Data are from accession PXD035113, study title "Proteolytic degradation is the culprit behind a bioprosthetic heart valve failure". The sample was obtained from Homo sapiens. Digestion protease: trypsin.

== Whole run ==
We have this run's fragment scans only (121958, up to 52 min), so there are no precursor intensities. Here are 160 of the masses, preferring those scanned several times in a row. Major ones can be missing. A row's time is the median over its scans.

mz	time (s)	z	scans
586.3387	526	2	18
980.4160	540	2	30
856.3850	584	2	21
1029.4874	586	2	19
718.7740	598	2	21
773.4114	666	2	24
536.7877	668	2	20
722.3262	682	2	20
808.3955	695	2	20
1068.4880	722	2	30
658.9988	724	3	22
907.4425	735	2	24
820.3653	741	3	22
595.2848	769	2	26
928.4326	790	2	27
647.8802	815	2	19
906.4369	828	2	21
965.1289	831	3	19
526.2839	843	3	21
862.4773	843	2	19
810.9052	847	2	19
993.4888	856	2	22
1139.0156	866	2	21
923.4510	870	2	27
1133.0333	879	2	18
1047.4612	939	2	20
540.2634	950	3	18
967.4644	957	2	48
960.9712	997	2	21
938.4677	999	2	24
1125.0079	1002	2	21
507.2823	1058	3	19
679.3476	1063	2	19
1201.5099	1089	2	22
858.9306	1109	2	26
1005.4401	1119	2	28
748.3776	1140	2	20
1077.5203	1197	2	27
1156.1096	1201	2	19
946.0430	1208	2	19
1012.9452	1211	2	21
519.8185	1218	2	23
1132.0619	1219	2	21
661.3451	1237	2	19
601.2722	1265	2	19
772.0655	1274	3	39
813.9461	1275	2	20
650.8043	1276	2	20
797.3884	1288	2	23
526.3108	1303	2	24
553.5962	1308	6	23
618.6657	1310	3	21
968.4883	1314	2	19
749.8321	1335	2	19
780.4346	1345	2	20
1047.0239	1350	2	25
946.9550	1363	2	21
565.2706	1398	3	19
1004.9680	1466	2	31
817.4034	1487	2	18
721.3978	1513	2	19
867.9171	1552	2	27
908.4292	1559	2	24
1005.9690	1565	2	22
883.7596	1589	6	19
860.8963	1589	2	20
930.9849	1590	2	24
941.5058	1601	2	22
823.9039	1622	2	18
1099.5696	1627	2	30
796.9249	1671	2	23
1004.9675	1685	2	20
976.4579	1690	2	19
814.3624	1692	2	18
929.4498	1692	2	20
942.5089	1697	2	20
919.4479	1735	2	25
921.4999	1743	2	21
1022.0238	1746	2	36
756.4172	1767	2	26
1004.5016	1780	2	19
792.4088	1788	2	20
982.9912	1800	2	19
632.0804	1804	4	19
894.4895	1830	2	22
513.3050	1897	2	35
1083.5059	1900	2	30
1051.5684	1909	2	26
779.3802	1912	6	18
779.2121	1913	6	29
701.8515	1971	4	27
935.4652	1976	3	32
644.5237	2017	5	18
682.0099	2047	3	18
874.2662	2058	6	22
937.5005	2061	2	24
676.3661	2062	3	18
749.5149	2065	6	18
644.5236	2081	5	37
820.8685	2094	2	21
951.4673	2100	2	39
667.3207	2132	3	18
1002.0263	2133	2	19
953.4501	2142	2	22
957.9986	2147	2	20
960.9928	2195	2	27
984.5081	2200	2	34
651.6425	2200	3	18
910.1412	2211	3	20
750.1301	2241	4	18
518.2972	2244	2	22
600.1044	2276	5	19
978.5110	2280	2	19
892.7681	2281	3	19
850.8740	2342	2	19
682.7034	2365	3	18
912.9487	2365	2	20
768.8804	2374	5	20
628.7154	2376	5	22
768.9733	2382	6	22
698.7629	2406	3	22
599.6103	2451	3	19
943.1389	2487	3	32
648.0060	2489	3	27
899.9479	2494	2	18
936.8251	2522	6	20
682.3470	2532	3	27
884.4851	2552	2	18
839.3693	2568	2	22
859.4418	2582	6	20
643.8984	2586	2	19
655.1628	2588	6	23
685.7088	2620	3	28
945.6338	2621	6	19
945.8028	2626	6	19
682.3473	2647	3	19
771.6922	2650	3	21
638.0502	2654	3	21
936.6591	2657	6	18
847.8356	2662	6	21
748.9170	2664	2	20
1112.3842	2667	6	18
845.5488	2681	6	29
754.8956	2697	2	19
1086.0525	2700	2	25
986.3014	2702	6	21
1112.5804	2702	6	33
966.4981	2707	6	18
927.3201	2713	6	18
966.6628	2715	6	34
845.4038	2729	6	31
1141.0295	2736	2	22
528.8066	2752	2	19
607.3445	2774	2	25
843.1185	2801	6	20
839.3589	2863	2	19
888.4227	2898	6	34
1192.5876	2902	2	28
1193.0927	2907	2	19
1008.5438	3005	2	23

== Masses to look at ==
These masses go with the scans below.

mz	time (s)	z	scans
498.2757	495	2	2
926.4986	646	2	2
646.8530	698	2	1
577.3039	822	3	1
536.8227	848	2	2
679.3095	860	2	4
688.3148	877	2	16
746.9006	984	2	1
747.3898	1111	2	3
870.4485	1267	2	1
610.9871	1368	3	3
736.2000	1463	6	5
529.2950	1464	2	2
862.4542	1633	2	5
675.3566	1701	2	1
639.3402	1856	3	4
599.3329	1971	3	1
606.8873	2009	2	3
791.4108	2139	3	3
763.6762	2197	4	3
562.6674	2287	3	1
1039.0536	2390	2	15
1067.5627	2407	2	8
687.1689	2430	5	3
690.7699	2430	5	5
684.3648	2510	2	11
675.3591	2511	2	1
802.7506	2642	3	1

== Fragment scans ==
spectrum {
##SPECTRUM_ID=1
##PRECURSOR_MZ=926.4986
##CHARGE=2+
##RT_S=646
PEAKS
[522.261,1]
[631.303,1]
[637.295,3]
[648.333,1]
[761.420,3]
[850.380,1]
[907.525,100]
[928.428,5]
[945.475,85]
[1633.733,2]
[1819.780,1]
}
First choice: unidentified

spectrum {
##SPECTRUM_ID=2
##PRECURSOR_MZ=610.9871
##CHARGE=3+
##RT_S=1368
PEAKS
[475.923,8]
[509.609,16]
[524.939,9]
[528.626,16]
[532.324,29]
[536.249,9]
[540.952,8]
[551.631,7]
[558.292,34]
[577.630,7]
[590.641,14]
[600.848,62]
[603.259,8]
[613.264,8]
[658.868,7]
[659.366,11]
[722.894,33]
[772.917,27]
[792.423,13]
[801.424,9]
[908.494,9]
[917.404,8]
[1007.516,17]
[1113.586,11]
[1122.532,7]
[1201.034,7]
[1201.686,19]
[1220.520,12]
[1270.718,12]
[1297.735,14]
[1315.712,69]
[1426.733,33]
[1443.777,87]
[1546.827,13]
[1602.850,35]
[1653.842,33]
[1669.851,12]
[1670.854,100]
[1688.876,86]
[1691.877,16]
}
First choice: AASGTQN(+0.98)NVLRGEPFIR
Confidence: 95%
Identified fragments: 1670.854 = y15-H2O, 1443.777 = y12, 1688.876 = y15, 1315.712 = y11, 600.848 = y10++, 1426.733 = y12-NH3, 532.324 = y4, 772.917 = y13++, 792.423 = y14-H2O++, 801.424 = y14++, 613.264 = b7-H2O

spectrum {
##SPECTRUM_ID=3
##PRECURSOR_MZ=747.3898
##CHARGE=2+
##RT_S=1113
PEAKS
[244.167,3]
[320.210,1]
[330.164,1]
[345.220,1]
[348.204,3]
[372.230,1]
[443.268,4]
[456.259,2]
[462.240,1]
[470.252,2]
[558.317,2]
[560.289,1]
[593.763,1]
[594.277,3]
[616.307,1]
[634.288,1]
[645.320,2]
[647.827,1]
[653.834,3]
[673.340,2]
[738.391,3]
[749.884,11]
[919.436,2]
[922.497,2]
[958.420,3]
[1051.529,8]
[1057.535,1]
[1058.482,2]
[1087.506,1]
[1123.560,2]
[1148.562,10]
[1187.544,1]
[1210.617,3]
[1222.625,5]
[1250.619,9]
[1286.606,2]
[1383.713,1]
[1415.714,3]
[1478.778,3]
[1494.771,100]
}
First choice: GLRQ(+0.98)GYFVEAQPK
Confidence: 55%
Identified fragments: 1250.619 = b11, 1051.529 = b9, 1222.625 = a11, 443.268 = y4, 244.167 = y2, 653.834 = y11-NH3++, 738.391 = precursor-H2O++, 456.259 = b4, 922.497 = b8, 330.164 = b6-NH3++, 372.230 = y3

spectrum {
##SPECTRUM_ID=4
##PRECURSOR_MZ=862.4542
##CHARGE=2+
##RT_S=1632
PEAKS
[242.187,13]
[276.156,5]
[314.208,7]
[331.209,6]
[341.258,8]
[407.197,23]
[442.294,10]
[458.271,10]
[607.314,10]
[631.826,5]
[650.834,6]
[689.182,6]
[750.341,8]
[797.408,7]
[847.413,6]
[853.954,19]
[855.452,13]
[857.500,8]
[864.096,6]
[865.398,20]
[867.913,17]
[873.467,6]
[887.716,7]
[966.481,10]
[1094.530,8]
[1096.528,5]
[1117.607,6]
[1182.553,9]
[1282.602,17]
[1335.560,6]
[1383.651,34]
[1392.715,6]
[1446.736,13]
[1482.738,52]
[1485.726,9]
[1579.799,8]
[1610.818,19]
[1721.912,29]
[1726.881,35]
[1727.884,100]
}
First choice: IKVTTSQDMLSIMEK
Confidence: 99%
Identified fragments: 1482.738 = y13, 1383.651 = y12, 407.197 = y3, 853.954 = precursor-NH3++, 1610.818 = y14, 1282.602 = y11, 242.187 = b2, 855.452 = b8-H2O, 607.314 = y5, 966.481 = y8, 442.294 = b4, 341.258 = b3, 1094.530 = y9, 797.408 = y14-NH3++, 314.208 = int LSI, 873.467 = b8, 1117.607 = b10, 650.834 = b12-NH3++, 276.156 = y2

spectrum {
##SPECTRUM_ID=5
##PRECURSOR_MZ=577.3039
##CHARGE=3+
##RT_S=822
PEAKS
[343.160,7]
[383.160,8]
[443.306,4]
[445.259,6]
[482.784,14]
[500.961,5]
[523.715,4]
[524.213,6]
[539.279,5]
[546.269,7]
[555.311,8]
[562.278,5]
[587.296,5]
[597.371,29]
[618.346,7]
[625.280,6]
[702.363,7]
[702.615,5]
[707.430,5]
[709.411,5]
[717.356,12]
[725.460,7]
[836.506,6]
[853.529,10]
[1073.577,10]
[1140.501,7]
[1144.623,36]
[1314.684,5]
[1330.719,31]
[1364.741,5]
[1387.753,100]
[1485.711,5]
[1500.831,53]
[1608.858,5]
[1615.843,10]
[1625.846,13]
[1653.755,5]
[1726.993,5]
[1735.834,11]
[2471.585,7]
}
First choice: NDLGWYQQKPGKAPK
Confidence: 99%
Identified fragments: 1387.753 = y12, 1500.831 = y13, 1330.719 = y11, 597.371 = y6, 482.784 = y9-NH3++, 853.529 = y8, 1615.843 = y14, 383.160 = b4-NH3, 725.460 = y7, 343.160 = b3, 836.506 = y8-NH3, 443.306 = y4

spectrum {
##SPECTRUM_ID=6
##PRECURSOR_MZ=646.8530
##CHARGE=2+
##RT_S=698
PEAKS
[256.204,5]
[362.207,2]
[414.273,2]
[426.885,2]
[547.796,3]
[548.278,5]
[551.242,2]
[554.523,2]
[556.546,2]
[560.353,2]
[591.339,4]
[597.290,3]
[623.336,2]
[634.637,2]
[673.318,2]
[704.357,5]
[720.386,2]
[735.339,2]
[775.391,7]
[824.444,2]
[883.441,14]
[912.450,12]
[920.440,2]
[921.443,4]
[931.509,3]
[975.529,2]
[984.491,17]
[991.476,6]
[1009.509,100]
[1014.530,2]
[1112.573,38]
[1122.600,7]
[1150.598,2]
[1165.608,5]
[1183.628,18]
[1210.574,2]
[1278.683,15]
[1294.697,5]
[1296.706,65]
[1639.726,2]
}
First choice: (+57.02)-LLPHANEVSQK
Confidence: 85%
Identified fragments: 1009.509 = y9, 912.450 = y8, 1122.600 = y10, 775.391 = y7, 991.476 = y9-H2O, 256.204 = a2, 704.357 = y6, 931.509 = b8, 362.207 = y3

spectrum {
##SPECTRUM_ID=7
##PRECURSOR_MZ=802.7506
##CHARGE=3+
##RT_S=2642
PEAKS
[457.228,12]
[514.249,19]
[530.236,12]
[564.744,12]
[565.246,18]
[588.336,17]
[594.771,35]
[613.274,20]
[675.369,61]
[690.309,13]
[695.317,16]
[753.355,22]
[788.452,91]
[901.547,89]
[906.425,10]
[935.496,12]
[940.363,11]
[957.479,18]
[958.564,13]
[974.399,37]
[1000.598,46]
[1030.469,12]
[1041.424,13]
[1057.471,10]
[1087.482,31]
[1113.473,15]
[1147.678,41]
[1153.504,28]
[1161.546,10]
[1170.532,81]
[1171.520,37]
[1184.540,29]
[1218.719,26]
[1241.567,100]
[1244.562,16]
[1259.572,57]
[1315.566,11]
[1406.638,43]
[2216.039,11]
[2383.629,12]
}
First choice: NNNEK(+57.02)DMALTAFVLISLQEAK
Confidence: 15%
Other possibilities: NNNEKD(+57.02)MALTAFVLISLQEAK (5%); NNNE(+57.02)KDMALTAFVLISLQEAK (5%); NNNEKDM(+57.02)ALTAFVLISLQEAK (5%)
Identified fragments under the best match: 1241.567 = b11-H2O, 788.452 = y7, 901.547 = y8, 1170.532 = b10-H2O, 675.369 = y6, 1259.572 = b11, 1000.598 = y9, 1406.638 = b12, 1147.678 = y10, 1171.520 = b10-NH3, 974.399 = b8, 594.771 = b10++, 1087.482 = b9, 1218.719 = y11, 753.355 = b13++, 588.336 = y5, 695.317 = b12-NH3++

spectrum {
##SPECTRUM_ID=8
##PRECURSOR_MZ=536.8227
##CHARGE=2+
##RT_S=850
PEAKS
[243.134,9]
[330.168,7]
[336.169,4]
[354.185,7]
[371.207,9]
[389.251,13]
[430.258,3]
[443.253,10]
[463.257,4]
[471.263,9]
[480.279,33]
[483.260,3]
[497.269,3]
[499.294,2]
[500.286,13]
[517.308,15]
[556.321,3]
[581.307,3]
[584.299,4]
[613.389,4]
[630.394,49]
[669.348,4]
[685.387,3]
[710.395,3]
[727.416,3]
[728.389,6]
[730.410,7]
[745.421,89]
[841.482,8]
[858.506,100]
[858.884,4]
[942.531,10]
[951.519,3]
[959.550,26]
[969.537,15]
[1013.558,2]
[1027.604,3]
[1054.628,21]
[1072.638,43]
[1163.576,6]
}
First choice: LTLDIQNKK
Confidence: 99%
Identified fragments: 858.506 = y7, 745.421 = y6, 630.394 = y5, 1072.638 = precursor, 480.279 = y8++, 959.550 = y8, 517.308 = y4, 500.286 = y4-NH3, 389.251 = y3, 443.253 = b4, 942.531 = y8-NH3, 371.207 = int QNK, 841.482 = y7-NH3, 330.168 = int TLD, 728.389 = y6-NH3, 727.416 = y6-H2O

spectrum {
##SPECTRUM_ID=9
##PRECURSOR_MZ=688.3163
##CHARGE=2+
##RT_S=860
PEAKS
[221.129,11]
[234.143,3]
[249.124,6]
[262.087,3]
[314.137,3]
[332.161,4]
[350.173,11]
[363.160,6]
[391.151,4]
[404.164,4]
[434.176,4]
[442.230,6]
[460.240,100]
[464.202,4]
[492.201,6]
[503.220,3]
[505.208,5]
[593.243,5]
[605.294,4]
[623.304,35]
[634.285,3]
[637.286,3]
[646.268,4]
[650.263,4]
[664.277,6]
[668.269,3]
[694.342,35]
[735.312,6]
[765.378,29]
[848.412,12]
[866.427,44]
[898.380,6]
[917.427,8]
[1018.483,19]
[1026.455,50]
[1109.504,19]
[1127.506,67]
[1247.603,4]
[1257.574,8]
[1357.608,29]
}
First choice: TFTC(+57.02)TAAYPESK
Confidence: 99%
Identified fragments: 460.240 = y4, 1127.506 = y10, 1026.455 = y9, 866.427 = y8, 694.342 = y6, 623.304 = y5, 765.378 = y7, 1109.504 = y10-H2O, 848.412 = y8-H2O, 350.173 = b3, 221.129 = a2, 249.124 = b2, 898.380 = b8-H2O, 735.312 = b7-H2O, 442.230 = y4-H2O, 664.277 = b6-H2O, 593.243 = b5-H2O, 605.294 = y5-H2O, 332.161 = b3-H2O, 262.087 = int TC(+57.02), 314.137 = int PES, 234.143 = y2

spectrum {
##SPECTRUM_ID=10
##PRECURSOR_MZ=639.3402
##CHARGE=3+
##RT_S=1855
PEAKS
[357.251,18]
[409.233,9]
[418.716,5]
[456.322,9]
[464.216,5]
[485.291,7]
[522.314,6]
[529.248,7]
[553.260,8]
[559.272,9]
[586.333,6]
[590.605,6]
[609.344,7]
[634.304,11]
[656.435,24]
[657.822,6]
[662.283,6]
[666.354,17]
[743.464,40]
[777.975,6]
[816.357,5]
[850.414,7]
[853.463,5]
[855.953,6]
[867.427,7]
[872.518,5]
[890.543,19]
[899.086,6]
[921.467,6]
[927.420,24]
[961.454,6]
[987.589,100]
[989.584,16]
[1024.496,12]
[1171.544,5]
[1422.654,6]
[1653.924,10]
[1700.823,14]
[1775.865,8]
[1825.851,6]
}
First choice: none found
A peptide near this m/z would explain some peaks: TC(+57.02)PKPDDLPFSTVVPLK, 3+, precursor 638.67. Ions: 357.251 = y3, 656.435 = y6, 743.464 = y7, 927.420 = b8, 987.589 = y9, 1171.544 = b10

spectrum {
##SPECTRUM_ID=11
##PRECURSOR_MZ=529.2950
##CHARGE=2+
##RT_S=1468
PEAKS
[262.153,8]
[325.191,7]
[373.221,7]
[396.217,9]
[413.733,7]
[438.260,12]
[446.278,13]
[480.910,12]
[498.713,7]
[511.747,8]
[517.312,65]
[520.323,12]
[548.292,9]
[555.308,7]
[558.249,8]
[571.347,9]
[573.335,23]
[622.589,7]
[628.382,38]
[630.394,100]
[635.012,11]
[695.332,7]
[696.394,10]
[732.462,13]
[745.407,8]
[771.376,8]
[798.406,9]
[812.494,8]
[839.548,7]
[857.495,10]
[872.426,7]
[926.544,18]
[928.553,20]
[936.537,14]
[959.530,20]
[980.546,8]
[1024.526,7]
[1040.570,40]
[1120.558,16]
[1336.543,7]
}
First choice: MNT(-18.01)VIAALSR
Confidence: 85%
Identified fragments: 630.394 = y6, 517.312 = y5, 926.544 = y9, 446.278 = y4, 812.494 = y8, 262.153 = y2

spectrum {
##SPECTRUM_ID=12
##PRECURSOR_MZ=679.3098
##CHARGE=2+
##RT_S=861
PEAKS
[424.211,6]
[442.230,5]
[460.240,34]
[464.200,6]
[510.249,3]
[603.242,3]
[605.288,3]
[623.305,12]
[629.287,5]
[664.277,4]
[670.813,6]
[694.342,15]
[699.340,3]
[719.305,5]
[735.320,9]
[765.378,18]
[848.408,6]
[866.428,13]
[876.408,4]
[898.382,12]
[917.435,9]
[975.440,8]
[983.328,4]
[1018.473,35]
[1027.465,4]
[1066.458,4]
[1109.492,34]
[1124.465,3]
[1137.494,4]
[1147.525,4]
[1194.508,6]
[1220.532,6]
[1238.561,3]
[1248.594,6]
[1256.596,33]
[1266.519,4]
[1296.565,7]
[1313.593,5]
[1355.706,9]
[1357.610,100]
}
Relative to scan 9, this peptide measures about 18.01 Da lighter. The peaks in common include that scan's y4, y5, y6, y7 and y8. Shifted by that mass: scan 9's y10 to 1109.492.
First choice: TFT(-18.01)C(+57.02)TAAYPESK
Confidence: 80%
Other possibilities: TFTC(+57.02)T(-18.01)AAYPESK (5%)
Identified fragments under the best match: 1357.610 = precursor, 460.240 = y4, 1109.492 = y10, 765.378 = y7, 694.342 = y6, 866.428 = y8, 623.305 = y5, 898.382 = b8, 735.320 = b7, 848.408 = y8-H2O, 442.230 = y4-H2O, 664.277 = b6, 605.288 = y5-H2O, 1124.465 = b10, 1238.561 = y11-H2O

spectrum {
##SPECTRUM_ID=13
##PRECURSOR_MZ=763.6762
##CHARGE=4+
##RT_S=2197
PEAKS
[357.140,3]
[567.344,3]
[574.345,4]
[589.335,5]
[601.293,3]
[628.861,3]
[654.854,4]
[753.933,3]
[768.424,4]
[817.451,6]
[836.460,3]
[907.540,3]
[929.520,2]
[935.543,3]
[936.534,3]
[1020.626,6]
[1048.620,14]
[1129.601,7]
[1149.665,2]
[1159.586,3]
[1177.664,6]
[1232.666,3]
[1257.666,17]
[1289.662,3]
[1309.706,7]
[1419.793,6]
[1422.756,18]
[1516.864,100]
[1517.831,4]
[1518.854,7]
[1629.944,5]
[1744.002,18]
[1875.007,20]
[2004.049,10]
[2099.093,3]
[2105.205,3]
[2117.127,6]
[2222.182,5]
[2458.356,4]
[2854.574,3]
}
First choice: AKVFKDVFLEMNIPYSVVRGEQIQLK
Confidence: 90%
Identified fragments: 1516.864 = y13, 1875.007 = y16, 1744.002 = y15, 1422.756 = b12, 1048.620 = b9, 2004.049 = y17, 1177.664 = b10, 1020.626 = a9, 2117.127 = y18, 1419.793 = y12, 1629.944 = y14, 589.335 = b10++, 1517.831 = b13-H2O, 768.424 = b13++, 654.854 = b11++, 907.540 = a8, 2099.093 = y18-H2O, 628.861 = y11++, 935.543 = b8, 1149.665 = a10

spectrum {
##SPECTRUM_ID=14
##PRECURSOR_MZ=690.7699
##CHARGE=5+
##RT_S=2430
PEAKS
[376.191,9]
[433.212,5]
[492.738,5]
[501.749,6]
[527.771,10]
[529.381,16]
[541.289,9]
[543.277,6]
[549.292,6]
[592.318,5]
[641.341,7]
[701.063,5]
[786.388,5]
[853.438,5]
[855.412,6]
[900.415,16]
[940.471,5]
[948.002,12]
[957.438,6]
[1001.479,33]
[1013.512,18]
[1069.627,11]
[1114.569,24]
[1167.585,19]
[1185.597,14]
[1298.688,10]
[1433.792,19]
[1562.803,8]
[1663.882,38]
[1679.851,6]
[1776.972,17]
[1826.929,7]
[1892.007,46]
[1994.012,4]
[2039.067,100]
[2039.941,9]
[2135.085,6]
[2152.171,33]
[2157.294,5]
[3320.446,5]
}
First choice: AITPPHPASQANIIFDITEGNLRDSFDIIKR
Confidence: 90%
Identified fragments: 2039.067 = y17, 1892.007 = y16, 1663.882 = y14, 2152.171 = y18, 1167.585 = b12-H2O, 1433.792 = y12, 1776.972 = y15, 529.381 = y4, 1185.597 = b12, 1298.688 = b13, 527.771 = b11-NH3++, 376.191 = int IFD, 1562.803 = y13, 641.341 = b13-NH3++, 2135.085 = y18-NH3

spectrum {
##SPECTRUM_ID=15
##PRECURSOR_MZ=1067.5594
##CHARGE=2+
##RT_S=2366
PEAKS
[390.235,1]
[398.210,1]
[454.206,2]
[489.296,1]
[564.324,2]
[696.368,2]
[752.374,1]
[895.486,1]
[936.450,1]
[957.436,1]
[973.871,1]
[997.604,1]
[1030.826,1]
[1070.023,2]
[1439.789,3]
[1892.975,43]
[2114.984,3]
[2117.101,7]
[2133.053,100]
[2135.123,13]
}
First choice: no confident match

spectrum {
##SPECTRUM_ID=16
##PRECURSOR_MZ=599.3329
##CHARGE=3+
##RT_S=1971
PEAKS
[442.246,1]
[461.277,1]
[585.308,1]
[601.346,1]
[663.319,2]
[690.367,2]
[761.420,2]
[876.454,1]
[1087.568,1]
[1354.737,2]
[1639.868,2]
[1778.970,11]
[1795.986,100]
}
First choice: RLGDTFVLTLSDFRR
Confidence: 60%
Identified fragments: 1795.986 = precursor, 690.367 = b6, 663.319 = y5-NH3, 1354.737 = y11, 1639.868 = y14, 442.246 = b4, 876.454 = y7-H2O

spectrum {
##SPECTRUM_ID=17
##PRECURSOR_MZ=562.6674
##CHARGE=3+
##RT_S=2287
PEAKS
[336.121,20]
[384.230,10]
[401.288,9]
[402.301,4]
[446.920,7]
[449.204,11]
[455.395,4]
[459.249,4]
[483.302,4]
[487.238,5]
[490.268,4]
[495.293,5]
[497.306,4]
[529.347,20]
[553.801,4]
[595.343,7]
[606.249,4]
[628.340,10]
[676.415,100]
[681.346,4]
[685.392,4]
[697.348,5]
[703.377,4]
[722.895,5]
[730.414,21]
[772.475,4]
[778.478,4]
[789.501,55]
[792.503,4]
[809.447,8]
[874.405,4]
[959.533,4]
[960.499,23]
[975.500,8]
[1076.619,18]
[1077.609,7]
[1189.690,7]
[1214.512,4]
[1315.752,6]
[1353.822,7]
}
First choice: not identified

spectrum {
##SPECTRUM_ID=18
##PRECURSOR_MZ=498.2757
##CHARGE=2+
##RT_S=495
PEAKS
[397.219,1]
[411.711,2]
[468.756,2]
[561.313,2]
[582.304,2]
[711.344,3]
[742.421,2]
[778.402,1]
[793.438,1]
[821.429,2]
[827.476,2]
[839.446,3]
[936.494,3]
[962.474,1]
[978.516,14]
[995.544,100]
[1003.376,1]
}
First choice: RKEFPYR
Confidence: 90%
Identified fragments: 995.544 = precursor, 711.344 = y5, 839.446 = y6, 821.429 = b6, 561.313 = b4, 582.304 = y4, 411.711 = y6-NH3++, 397.219 = b3-NH3, 793.438 = a6

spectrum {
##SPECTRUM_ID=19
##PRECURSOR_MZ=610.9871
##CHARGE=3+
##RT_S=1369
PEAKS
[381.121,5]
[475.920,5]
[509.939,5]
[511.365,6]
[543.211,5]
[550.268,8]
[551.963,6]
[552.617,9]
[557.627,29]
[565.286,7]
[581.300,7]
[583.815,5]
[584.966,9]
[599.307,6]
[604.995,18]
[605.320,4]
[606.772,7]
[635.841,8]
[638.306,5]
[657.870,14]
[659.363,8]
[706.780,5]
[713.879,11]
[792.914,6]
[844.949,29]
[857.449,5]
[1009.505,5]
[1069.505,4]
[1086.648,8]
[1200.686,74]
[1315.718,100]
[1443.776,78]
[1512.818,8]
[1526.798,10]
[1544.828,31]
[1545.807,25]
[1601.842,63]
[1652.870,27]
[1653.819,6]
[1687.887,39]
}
First choice: AASGTQ(+0.98)NNVLRGEPFIR
Confidence: 30%
Other possibilities: AASGTQN(+0.98)NVLRGEPFIR (25%); AASGTQNN(+0.98)VLRGEPFIR (5%)
Identified fragments under the best match: 1443.776 = y12, 1200.686 = y10, 1601.842 = y14, 1544.828 = y13, 844.949 = y15++, 604.995 = precursor-H2O+++, 657.870 = y11++, 713.879 = y12-NH3++, 1526.798 = y13-H2O, 1086.648 = y9, 792.914 = y14-NH3++, 605.320 = precursor-NH3+++

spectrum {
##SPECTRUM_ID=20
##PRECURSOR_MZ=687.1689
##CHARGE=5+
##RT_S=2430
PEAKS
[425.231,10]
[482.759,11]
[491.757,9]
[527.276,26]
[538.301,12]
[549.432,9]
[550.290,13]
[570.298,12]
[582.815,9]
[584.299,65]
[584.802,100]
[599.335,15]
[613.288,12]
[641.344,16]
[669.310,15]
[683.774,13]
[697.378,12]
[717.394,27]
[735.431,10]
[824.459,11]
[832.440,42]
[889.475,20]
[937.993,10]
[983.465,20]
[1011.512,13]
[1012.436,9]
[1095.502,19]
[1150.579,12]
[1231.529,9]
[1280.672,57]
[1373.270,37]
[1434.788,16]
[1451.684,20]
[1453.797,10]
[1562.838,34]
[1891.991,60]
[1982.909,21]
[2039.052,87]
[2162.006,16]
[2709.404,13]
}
First choice: AIT(-18.01)PPHPASQANIIFDITEGNLRDSFDIIKR
Confidence: 30%
Other possibilities: AITPPHPAS(-18.01)QANIIFDITEGNLRDSFDIIKR (5%)
Identified fragments under the best match: 2039.052 = y17, 584.299 = b12++, 1891.991 = y16, 1280.672 = b13, 832.440 = y14++, 1562.838 = y13, 717.394 = y12++, 527.276 = b11++, 599.335 = b6, 1011.512 = y17-NH3++, 697.378 = b14++, 482.759 = b10-H2O++, 937.993 = y16-NH3++, 491.757 = b10++

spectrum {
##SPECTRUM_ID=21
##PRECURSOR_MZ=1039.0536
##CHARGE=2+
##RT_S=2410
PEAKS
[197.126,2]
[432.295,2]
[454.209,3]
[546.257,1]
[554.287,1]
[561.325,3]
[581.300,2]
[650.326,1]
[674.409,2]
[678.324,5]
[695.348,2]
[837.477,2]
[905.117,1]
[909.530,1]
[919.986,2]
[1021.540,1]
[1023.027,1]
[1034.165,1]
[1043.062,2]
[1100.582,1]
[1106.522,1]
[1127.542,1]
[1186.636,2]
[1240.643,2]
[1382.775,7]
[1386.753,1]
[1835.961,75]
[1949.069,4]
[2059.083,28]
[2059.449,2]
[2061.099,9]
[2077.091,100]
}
First choice: QLPGGQNPVSYVYLEVVSK
Confidence: 90%
Identified fragments: 2077.091 = precursor, 1835.961 = y17, 1382.775 = y12, 678.324 = b7-NH3, 1949.069 = y18, 454.209 = int PGGQN, 561.325 = y5, 837.477 = y7, 695.348 = b7, 1240.643 = b12, 1186.636 = y10, 581.300 = b6, 674.409 = y6

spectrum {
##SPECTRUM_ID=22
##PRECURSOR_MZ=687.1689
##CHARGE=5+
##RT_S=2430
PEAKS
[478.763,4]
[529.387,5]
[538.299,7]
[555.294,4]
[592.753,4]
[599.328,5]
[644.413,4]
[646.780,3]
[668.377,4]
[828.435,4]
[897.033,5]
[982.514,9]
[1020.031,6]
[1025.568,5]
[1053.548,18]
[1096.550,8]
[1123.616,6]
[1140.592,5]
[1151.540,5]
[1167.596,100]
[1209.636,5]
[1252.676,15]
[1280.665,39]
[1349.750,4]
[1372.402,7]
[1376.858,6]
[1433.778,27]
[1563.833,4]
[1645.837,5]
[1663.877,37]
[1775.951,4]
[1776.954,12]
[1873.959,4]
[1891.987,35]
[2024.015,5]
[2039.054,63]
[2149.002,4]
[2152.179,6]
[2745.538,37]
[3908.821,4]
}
First choice: AIT(-18.01)PPHPASQANIIFDITEGNLRDSFDIIKR
Confidence: 30%
Other possibilities: AITPPHPAS(-18.01)QANIIFDITEGNLRDSFDIIKR (5%)
Identified fragments under the best match: 1167.596 = b12, 2039.054 = y17, 1280.665 = b13, 1663.877 = y14, 1891.987 = y16, 1433.778 = y12, 1053.548 = b11, 1252.676 = a13, 1776.954 = y15, 982.514 = b10, 1020.031 = y17++, 2152.179 = y18, 1645.837 = y14-H2O, 529.387 = y4, 599.328 = b6, 555.294 = y14+++, 644.413 = y5, 828.435 = b16++, 1873.959 = y16-H2O

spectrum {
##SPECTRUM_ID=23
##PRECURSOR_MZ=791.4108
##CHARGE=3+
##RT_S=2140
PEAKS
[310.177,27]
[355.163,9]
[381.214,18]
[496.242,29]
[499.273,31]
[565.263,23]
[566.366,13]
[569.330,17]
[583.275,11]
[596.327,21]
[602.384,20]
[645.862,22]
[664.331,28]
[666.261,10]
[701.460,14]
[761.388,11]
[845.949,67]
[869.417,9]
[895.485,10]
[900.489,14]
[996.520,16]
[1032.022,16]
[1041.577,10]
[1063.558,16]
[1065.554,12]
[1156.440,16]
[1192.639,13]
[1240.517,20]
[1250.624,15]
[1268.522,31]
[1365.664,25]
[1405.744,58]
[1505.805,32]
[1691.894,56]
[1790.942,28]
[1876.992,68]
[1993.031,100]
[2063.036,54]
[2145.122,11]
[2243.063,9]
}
First choice: (-18.01)-EVVADSVWVDVKDSC(+57.02)VGSLVVK
Confidence: 75%
Identified fragments: 1876.992 = y17, 845.949 = y15++, 1405.744 = y13, 2063.036 = y19, 496.242 = b5, 664.331 = b7-H2O, 310.177 = b3, 565.263 = b6-H2O, 645.862 = y12++, 596.327 = y11++, 602.384 = y6, 381.214 = b4, 996.520 = y18++, 1063.558 = y10, 1032.022 = y19++, 701.460 = y7, 583.275 = b6, 2145.122 = y20-NH3, 895.485 = y16++

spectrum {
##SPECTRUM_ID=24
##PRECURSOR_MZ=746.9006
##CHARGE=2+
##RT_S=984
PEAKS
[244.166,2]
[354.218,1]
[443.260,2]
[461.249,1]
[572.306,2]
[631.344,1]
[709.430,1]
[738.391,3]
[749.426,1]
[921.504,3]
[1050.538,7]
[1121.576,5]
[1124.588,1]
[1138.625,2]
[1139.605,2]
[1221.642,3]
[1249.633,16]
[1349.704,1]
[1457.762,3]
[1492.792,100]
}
First choice: GLRQGYFVEAQPK
Confidence: 90%
Identified fragments: 1492.792 = precursor, 1249.633 = b11, 1050.538 = b9, 1121.576 = b10, 921.504 = b8, 738.391 = precursor-NH3++, 1221.642 = a11, 244.166 = y2, 443.260 = y4, 572.306 = y5, 461.249 = b8++

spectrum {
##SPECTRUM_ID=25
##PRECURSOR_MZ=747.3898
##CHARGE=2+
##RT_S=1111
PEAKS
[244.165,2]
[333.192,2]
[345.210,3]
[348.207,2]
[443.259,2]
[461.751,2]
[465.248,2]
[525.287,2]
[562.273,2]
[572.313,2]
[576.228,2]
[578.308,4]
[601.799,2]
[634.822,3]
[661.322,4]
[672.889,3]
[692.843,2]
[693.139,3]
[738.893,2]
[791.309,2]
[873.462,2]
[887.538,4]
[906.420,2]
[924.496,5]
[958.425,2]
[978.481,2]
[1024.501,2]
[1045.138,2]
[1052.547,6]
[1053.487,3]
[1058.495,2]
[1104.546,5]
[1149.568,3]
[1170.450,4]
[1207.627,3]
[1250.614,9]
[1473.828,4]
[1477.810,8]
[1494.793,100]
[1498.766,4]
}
First choice: unidentified

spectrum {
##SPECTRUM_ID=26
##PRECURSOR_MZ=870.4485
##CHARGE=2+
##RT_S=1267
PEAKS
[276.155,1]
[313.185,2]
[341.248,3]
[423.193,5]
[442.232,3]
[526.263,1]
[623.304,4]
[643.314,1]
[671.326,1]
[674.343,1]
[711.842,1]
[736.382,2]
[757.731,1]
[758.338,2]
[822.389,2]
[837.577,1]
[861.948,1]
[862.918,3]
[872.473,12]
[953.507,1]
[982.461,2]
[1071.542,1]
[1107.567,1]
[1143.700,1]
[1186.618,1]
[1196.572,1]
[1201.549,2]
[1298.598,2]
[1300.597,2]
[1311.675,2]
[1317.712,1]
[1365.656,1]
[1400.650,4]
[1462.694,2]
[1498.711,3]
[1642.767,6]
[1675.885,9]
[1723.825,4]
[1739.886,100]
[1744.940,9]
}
Compared with scan 4, the neutral mass is about 15.99 Da heavier. Recurring here: scan 4's y2. Moved by the same mass: scan 4's y3 to 423.193, y5 to 623.304, y8 to 982.461, y11 to 1298.598, y13 to 1498.711.
First choice: IKVTTSQDMLSIM(+15.99)EK
Confidence: 90%
Identified fragments: 1739.886 = precursor, 423.193 = y3, 623.304 = y5, 1498.711 = y13, 341.248 = b3, 1298.598 = y11, 736.382 = y6, 982.461 = y8, 276.155 = y2, 1186.618 = b11-H2O, 1317.712 = b12, 861.948 = precursor-NH3++

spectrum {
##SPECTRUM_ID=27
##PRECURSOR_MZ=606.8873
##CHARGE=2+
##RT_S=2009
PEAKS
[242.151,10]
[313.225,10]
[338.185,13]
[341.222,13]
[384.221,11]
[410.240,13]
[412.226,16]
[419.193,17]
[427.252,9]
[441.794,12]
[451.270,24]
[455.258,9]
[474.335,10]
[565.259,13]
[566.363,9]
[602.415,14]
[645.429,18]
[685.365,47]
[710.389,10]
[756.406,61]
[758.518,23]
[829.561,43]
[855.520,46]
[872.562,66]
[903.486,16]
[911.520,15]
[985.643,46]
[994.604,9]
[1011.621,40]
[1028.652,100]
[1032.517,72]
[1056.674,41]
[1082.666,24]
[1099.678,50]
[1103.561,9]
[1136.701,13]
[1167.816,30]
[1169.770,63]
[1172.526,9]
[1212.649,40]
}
First choice: IAGVNIK(+43.01)TLLK
Confidence: 90%
Identified fragments: 1028.652 = y9, 872.562 = y7, 1099.678 = y10, 855.520 = y7-NH3, 1011.621 = y9-NH3, 1082.666 = y10-NH3, 758.518 = y6, 645.429 = y5, 341.222 = b4, 242.151 = b3, 474.335 = y4, 313.225 = a4, 455.258 = b5

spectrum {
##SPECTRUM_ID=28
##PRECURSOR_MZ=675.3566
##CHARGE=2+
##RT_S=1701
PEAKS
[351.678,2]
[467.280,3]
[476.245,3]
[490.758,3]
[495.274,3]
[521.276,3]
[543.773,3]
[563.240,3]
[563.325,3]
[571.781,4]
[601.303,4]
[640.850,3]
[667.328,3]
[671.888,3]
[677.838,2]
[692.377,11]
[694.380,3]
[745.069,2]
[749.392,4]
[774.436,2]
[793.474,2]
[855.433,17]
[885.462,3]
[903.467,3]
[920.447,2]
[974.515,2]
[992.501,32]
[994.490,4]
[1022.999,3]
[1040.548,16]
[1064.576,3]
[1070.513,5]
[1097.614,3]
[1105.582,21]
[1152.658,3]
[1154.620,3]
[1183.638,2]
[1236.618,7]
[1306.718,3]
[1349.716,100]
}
First choice: LMLHYEFLQR
Confidence: 99%
Identified fragments: 992.501 = y7, 1105.582 = y8, 855.433 = y6, 692.377 = y5, 1236.618 = y9, 467.280 = a4, 495.274 = b4, 563.325 = y4

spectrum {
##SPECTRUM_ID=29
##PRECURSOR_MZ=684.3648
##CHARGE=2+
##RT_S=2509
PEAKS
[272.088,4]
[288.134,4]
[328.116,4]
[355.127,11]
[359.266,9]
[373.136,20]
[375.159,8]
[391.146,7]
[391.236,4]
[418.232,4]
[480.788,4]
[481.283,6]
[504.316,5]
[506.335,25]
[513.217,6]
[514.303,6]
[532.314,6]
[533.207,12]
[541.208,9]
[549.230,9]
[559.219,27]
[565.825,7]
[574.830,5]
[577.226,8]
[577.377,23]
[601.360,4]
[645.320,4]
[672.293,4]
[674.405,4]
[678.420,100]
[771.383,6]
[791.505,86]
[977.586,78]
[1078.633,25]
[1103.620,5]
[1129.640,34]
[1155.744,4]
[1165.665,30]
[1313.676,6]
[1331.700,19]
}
First choice: DSSTWLTAFVLK
Confidence: 99%
Identified fragments: 678.420 = y6, 791.505 = y7, 977.586 = y8, 1165.665 = y10, 559.219 = b5-H2O, 1078.633 = y9, 506.335 = y4, 577.377 = y5, 373.136 = b4-H2O, 549.230 = a5, 359.266 = y3, 577.226 = b5, 391.146 = b4, 272.088 = b3-H2O, 288.134 = int TW

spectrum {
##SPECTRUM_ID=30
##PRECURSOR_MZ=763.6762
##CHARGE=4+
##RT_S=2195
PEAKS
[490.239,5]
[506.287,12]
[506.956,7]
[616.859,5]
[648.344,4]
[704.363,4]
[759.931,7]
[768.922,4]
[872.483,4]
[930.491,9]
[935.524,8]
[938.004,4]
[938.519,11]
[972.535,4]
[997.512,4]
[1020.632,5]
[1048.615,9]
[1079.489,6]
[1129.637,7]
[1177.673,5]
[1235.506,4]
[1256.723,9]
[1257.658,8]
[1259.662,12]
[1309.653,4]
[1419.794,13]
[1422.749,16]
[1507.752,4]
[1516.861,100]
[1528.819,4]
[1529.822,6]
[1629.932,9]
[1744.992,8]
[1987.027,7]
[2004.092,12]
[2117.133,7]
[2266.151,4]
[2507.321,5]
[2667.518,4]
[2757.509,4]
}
Same precursor as scan 13 and at about the same time. The peaks in common include scan 13's b8, b9, b10, b12, y12, y13, y14 and y18.
First choice: AKVFKDVFLEMNIPYSVVRGEQIQLK
Confidence: 90%
Identified fragments: 1516.861 = y13, 1422.749 = b12, 1419.794 = y12, 2004.092 = y17, 506.287 = y13+++, 1629.932 = y14, 1256.723 = y11, 1048.615 = b9, 935.524 = b8, 1987.027 = y17-NH3, 2117.133 = y18, 1177.673 = b10, 872.483 = y15++, 938.004 = y16++

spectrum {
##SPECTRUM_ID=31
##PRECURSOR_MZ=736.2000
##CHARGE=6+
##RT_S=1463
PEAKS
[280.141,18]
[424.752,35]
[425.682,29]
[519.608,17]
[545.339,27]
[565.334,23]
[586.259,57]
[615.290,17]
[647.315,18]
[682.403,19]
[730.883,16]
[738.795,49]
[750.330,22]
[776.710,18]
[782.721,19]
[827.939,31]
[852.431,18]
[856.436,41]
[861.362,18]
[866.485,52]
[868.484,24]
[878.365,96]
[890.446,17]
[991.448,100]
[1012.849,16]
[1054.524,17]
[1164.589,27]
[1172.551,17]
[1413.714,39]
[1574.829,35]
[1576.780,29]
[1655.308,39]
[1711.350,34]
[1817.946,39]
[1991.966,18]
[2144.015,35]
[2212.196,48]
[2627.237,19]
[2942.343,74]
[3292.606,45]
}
First choice: ADRDQYELLC(+57.02)LDNTRKPVDEYKDC(+57.02)HLAQVPSHTVVAR
Confidence: 90%
Identified fragments: 991.448 = b8, 878.365 = b7, 586.259 = b5, 866.485 = y8, 1817.946 = y16, 1574.829 = y14, 1711.350 = y29++, 545.339 = y5, 682.403 = y6, 1991.966 = b16

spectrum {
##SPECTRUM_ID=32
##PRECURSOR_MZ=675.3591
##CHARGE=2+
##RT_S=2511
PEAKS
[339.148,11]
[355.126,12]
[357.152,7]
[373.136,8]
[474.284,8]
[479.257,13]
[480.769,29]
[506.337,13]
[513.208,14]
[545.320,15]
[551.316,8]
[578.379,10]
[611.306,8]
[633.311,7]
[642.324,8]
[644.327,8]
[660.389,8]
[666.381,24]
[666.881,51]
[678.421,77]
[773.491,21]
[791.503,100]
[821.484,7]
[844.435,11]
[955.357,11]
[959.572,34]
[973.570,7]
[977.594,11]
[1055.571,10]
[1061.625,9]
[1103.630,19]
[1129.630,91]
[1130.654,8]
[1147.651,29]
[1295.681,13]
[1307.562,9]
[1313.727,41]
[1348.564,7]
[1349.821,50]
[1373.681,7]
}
First choice: DSS(-18.01)TWLTAFVLK
Confidence: 15%
Other possibilities: DSST(-18.01)WLTAFVLK (15%)
Identified fragments under the best match: 791.503 = y7, 1129.630 = y10-H2O, 678.421 = y6, 959.572 = y8-H2O, 1147.651 = y10, 773.491 = y7-H2O, 506.337 = y4, 355.126 = b4-H2O, 977.594 = y8, 373.136 = b4

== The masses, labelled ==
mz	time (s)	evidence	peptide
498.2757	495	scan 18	RKEFPYR
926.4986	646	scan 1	not assigned
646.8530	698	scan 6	(+57.02)-LLPHANEVSQK
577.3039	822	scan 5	NDLGWYQQKPGKAPK
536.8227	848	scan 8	LTLDIQNKK
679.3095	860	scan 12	TFT(-18.01)C(+57.02)TAAYPESK (site uncertain)
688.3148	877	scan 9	TFTC(+57.02)TAAYPESK
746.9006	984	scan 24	GLRQGYFVEAQPK
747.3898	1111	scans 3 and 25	GLRQ(+0.98)GYFVEAQPK (uncertain)
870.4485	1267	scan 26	IKVTTSQDMLSIM(+15.99)EK
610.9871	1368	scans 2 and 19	AASGTQN(+0.98)NVLRGEPFIR
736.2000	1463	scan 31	ADRDQYELLC(+57.02)LDNTRKPVDEYKDC(+57.02)HLAQVPSHTVVAR
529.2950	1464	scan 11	MNT(-18.01)VIAALSR
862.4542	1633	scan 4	IKVTTSQDMLSIMEK
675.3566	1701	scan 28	LMLHYEFLQR
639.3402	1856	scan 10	not assigned
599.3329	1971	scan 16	RLGDTFVLTLSDFRR (uncertain)
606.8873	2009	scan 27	IAGVNIK(+43.01)TLLK
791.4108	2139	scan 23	(-18.01)-EVVADSVWVDVKDSC(+57.02)VGSLVVK (uncertain)
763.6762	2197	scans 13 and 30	AKVFKDVFLEMNIPYSVVRGEQIQLK
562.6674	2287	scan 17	not assigned
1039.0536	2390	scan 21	QLPGGQNPVSYVYLEVVSK
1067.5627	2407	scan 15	not assigned
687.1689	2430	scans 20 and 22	AIT(-18.01)PPHPASQANIIFDITEGNLRDSFDIIKR (only a guess)
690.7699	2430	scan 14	AITPPHPASQANIIFDITEGNLRDSFDIIKR
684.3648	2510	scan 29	DSSTWLTAFVLK
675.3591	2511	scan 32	DSS(-18.01)TWLTAFVLK (only a guess)
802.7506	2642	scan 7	NNNEK(+57.02)DMALTAFVLISLQEAK (only a guess)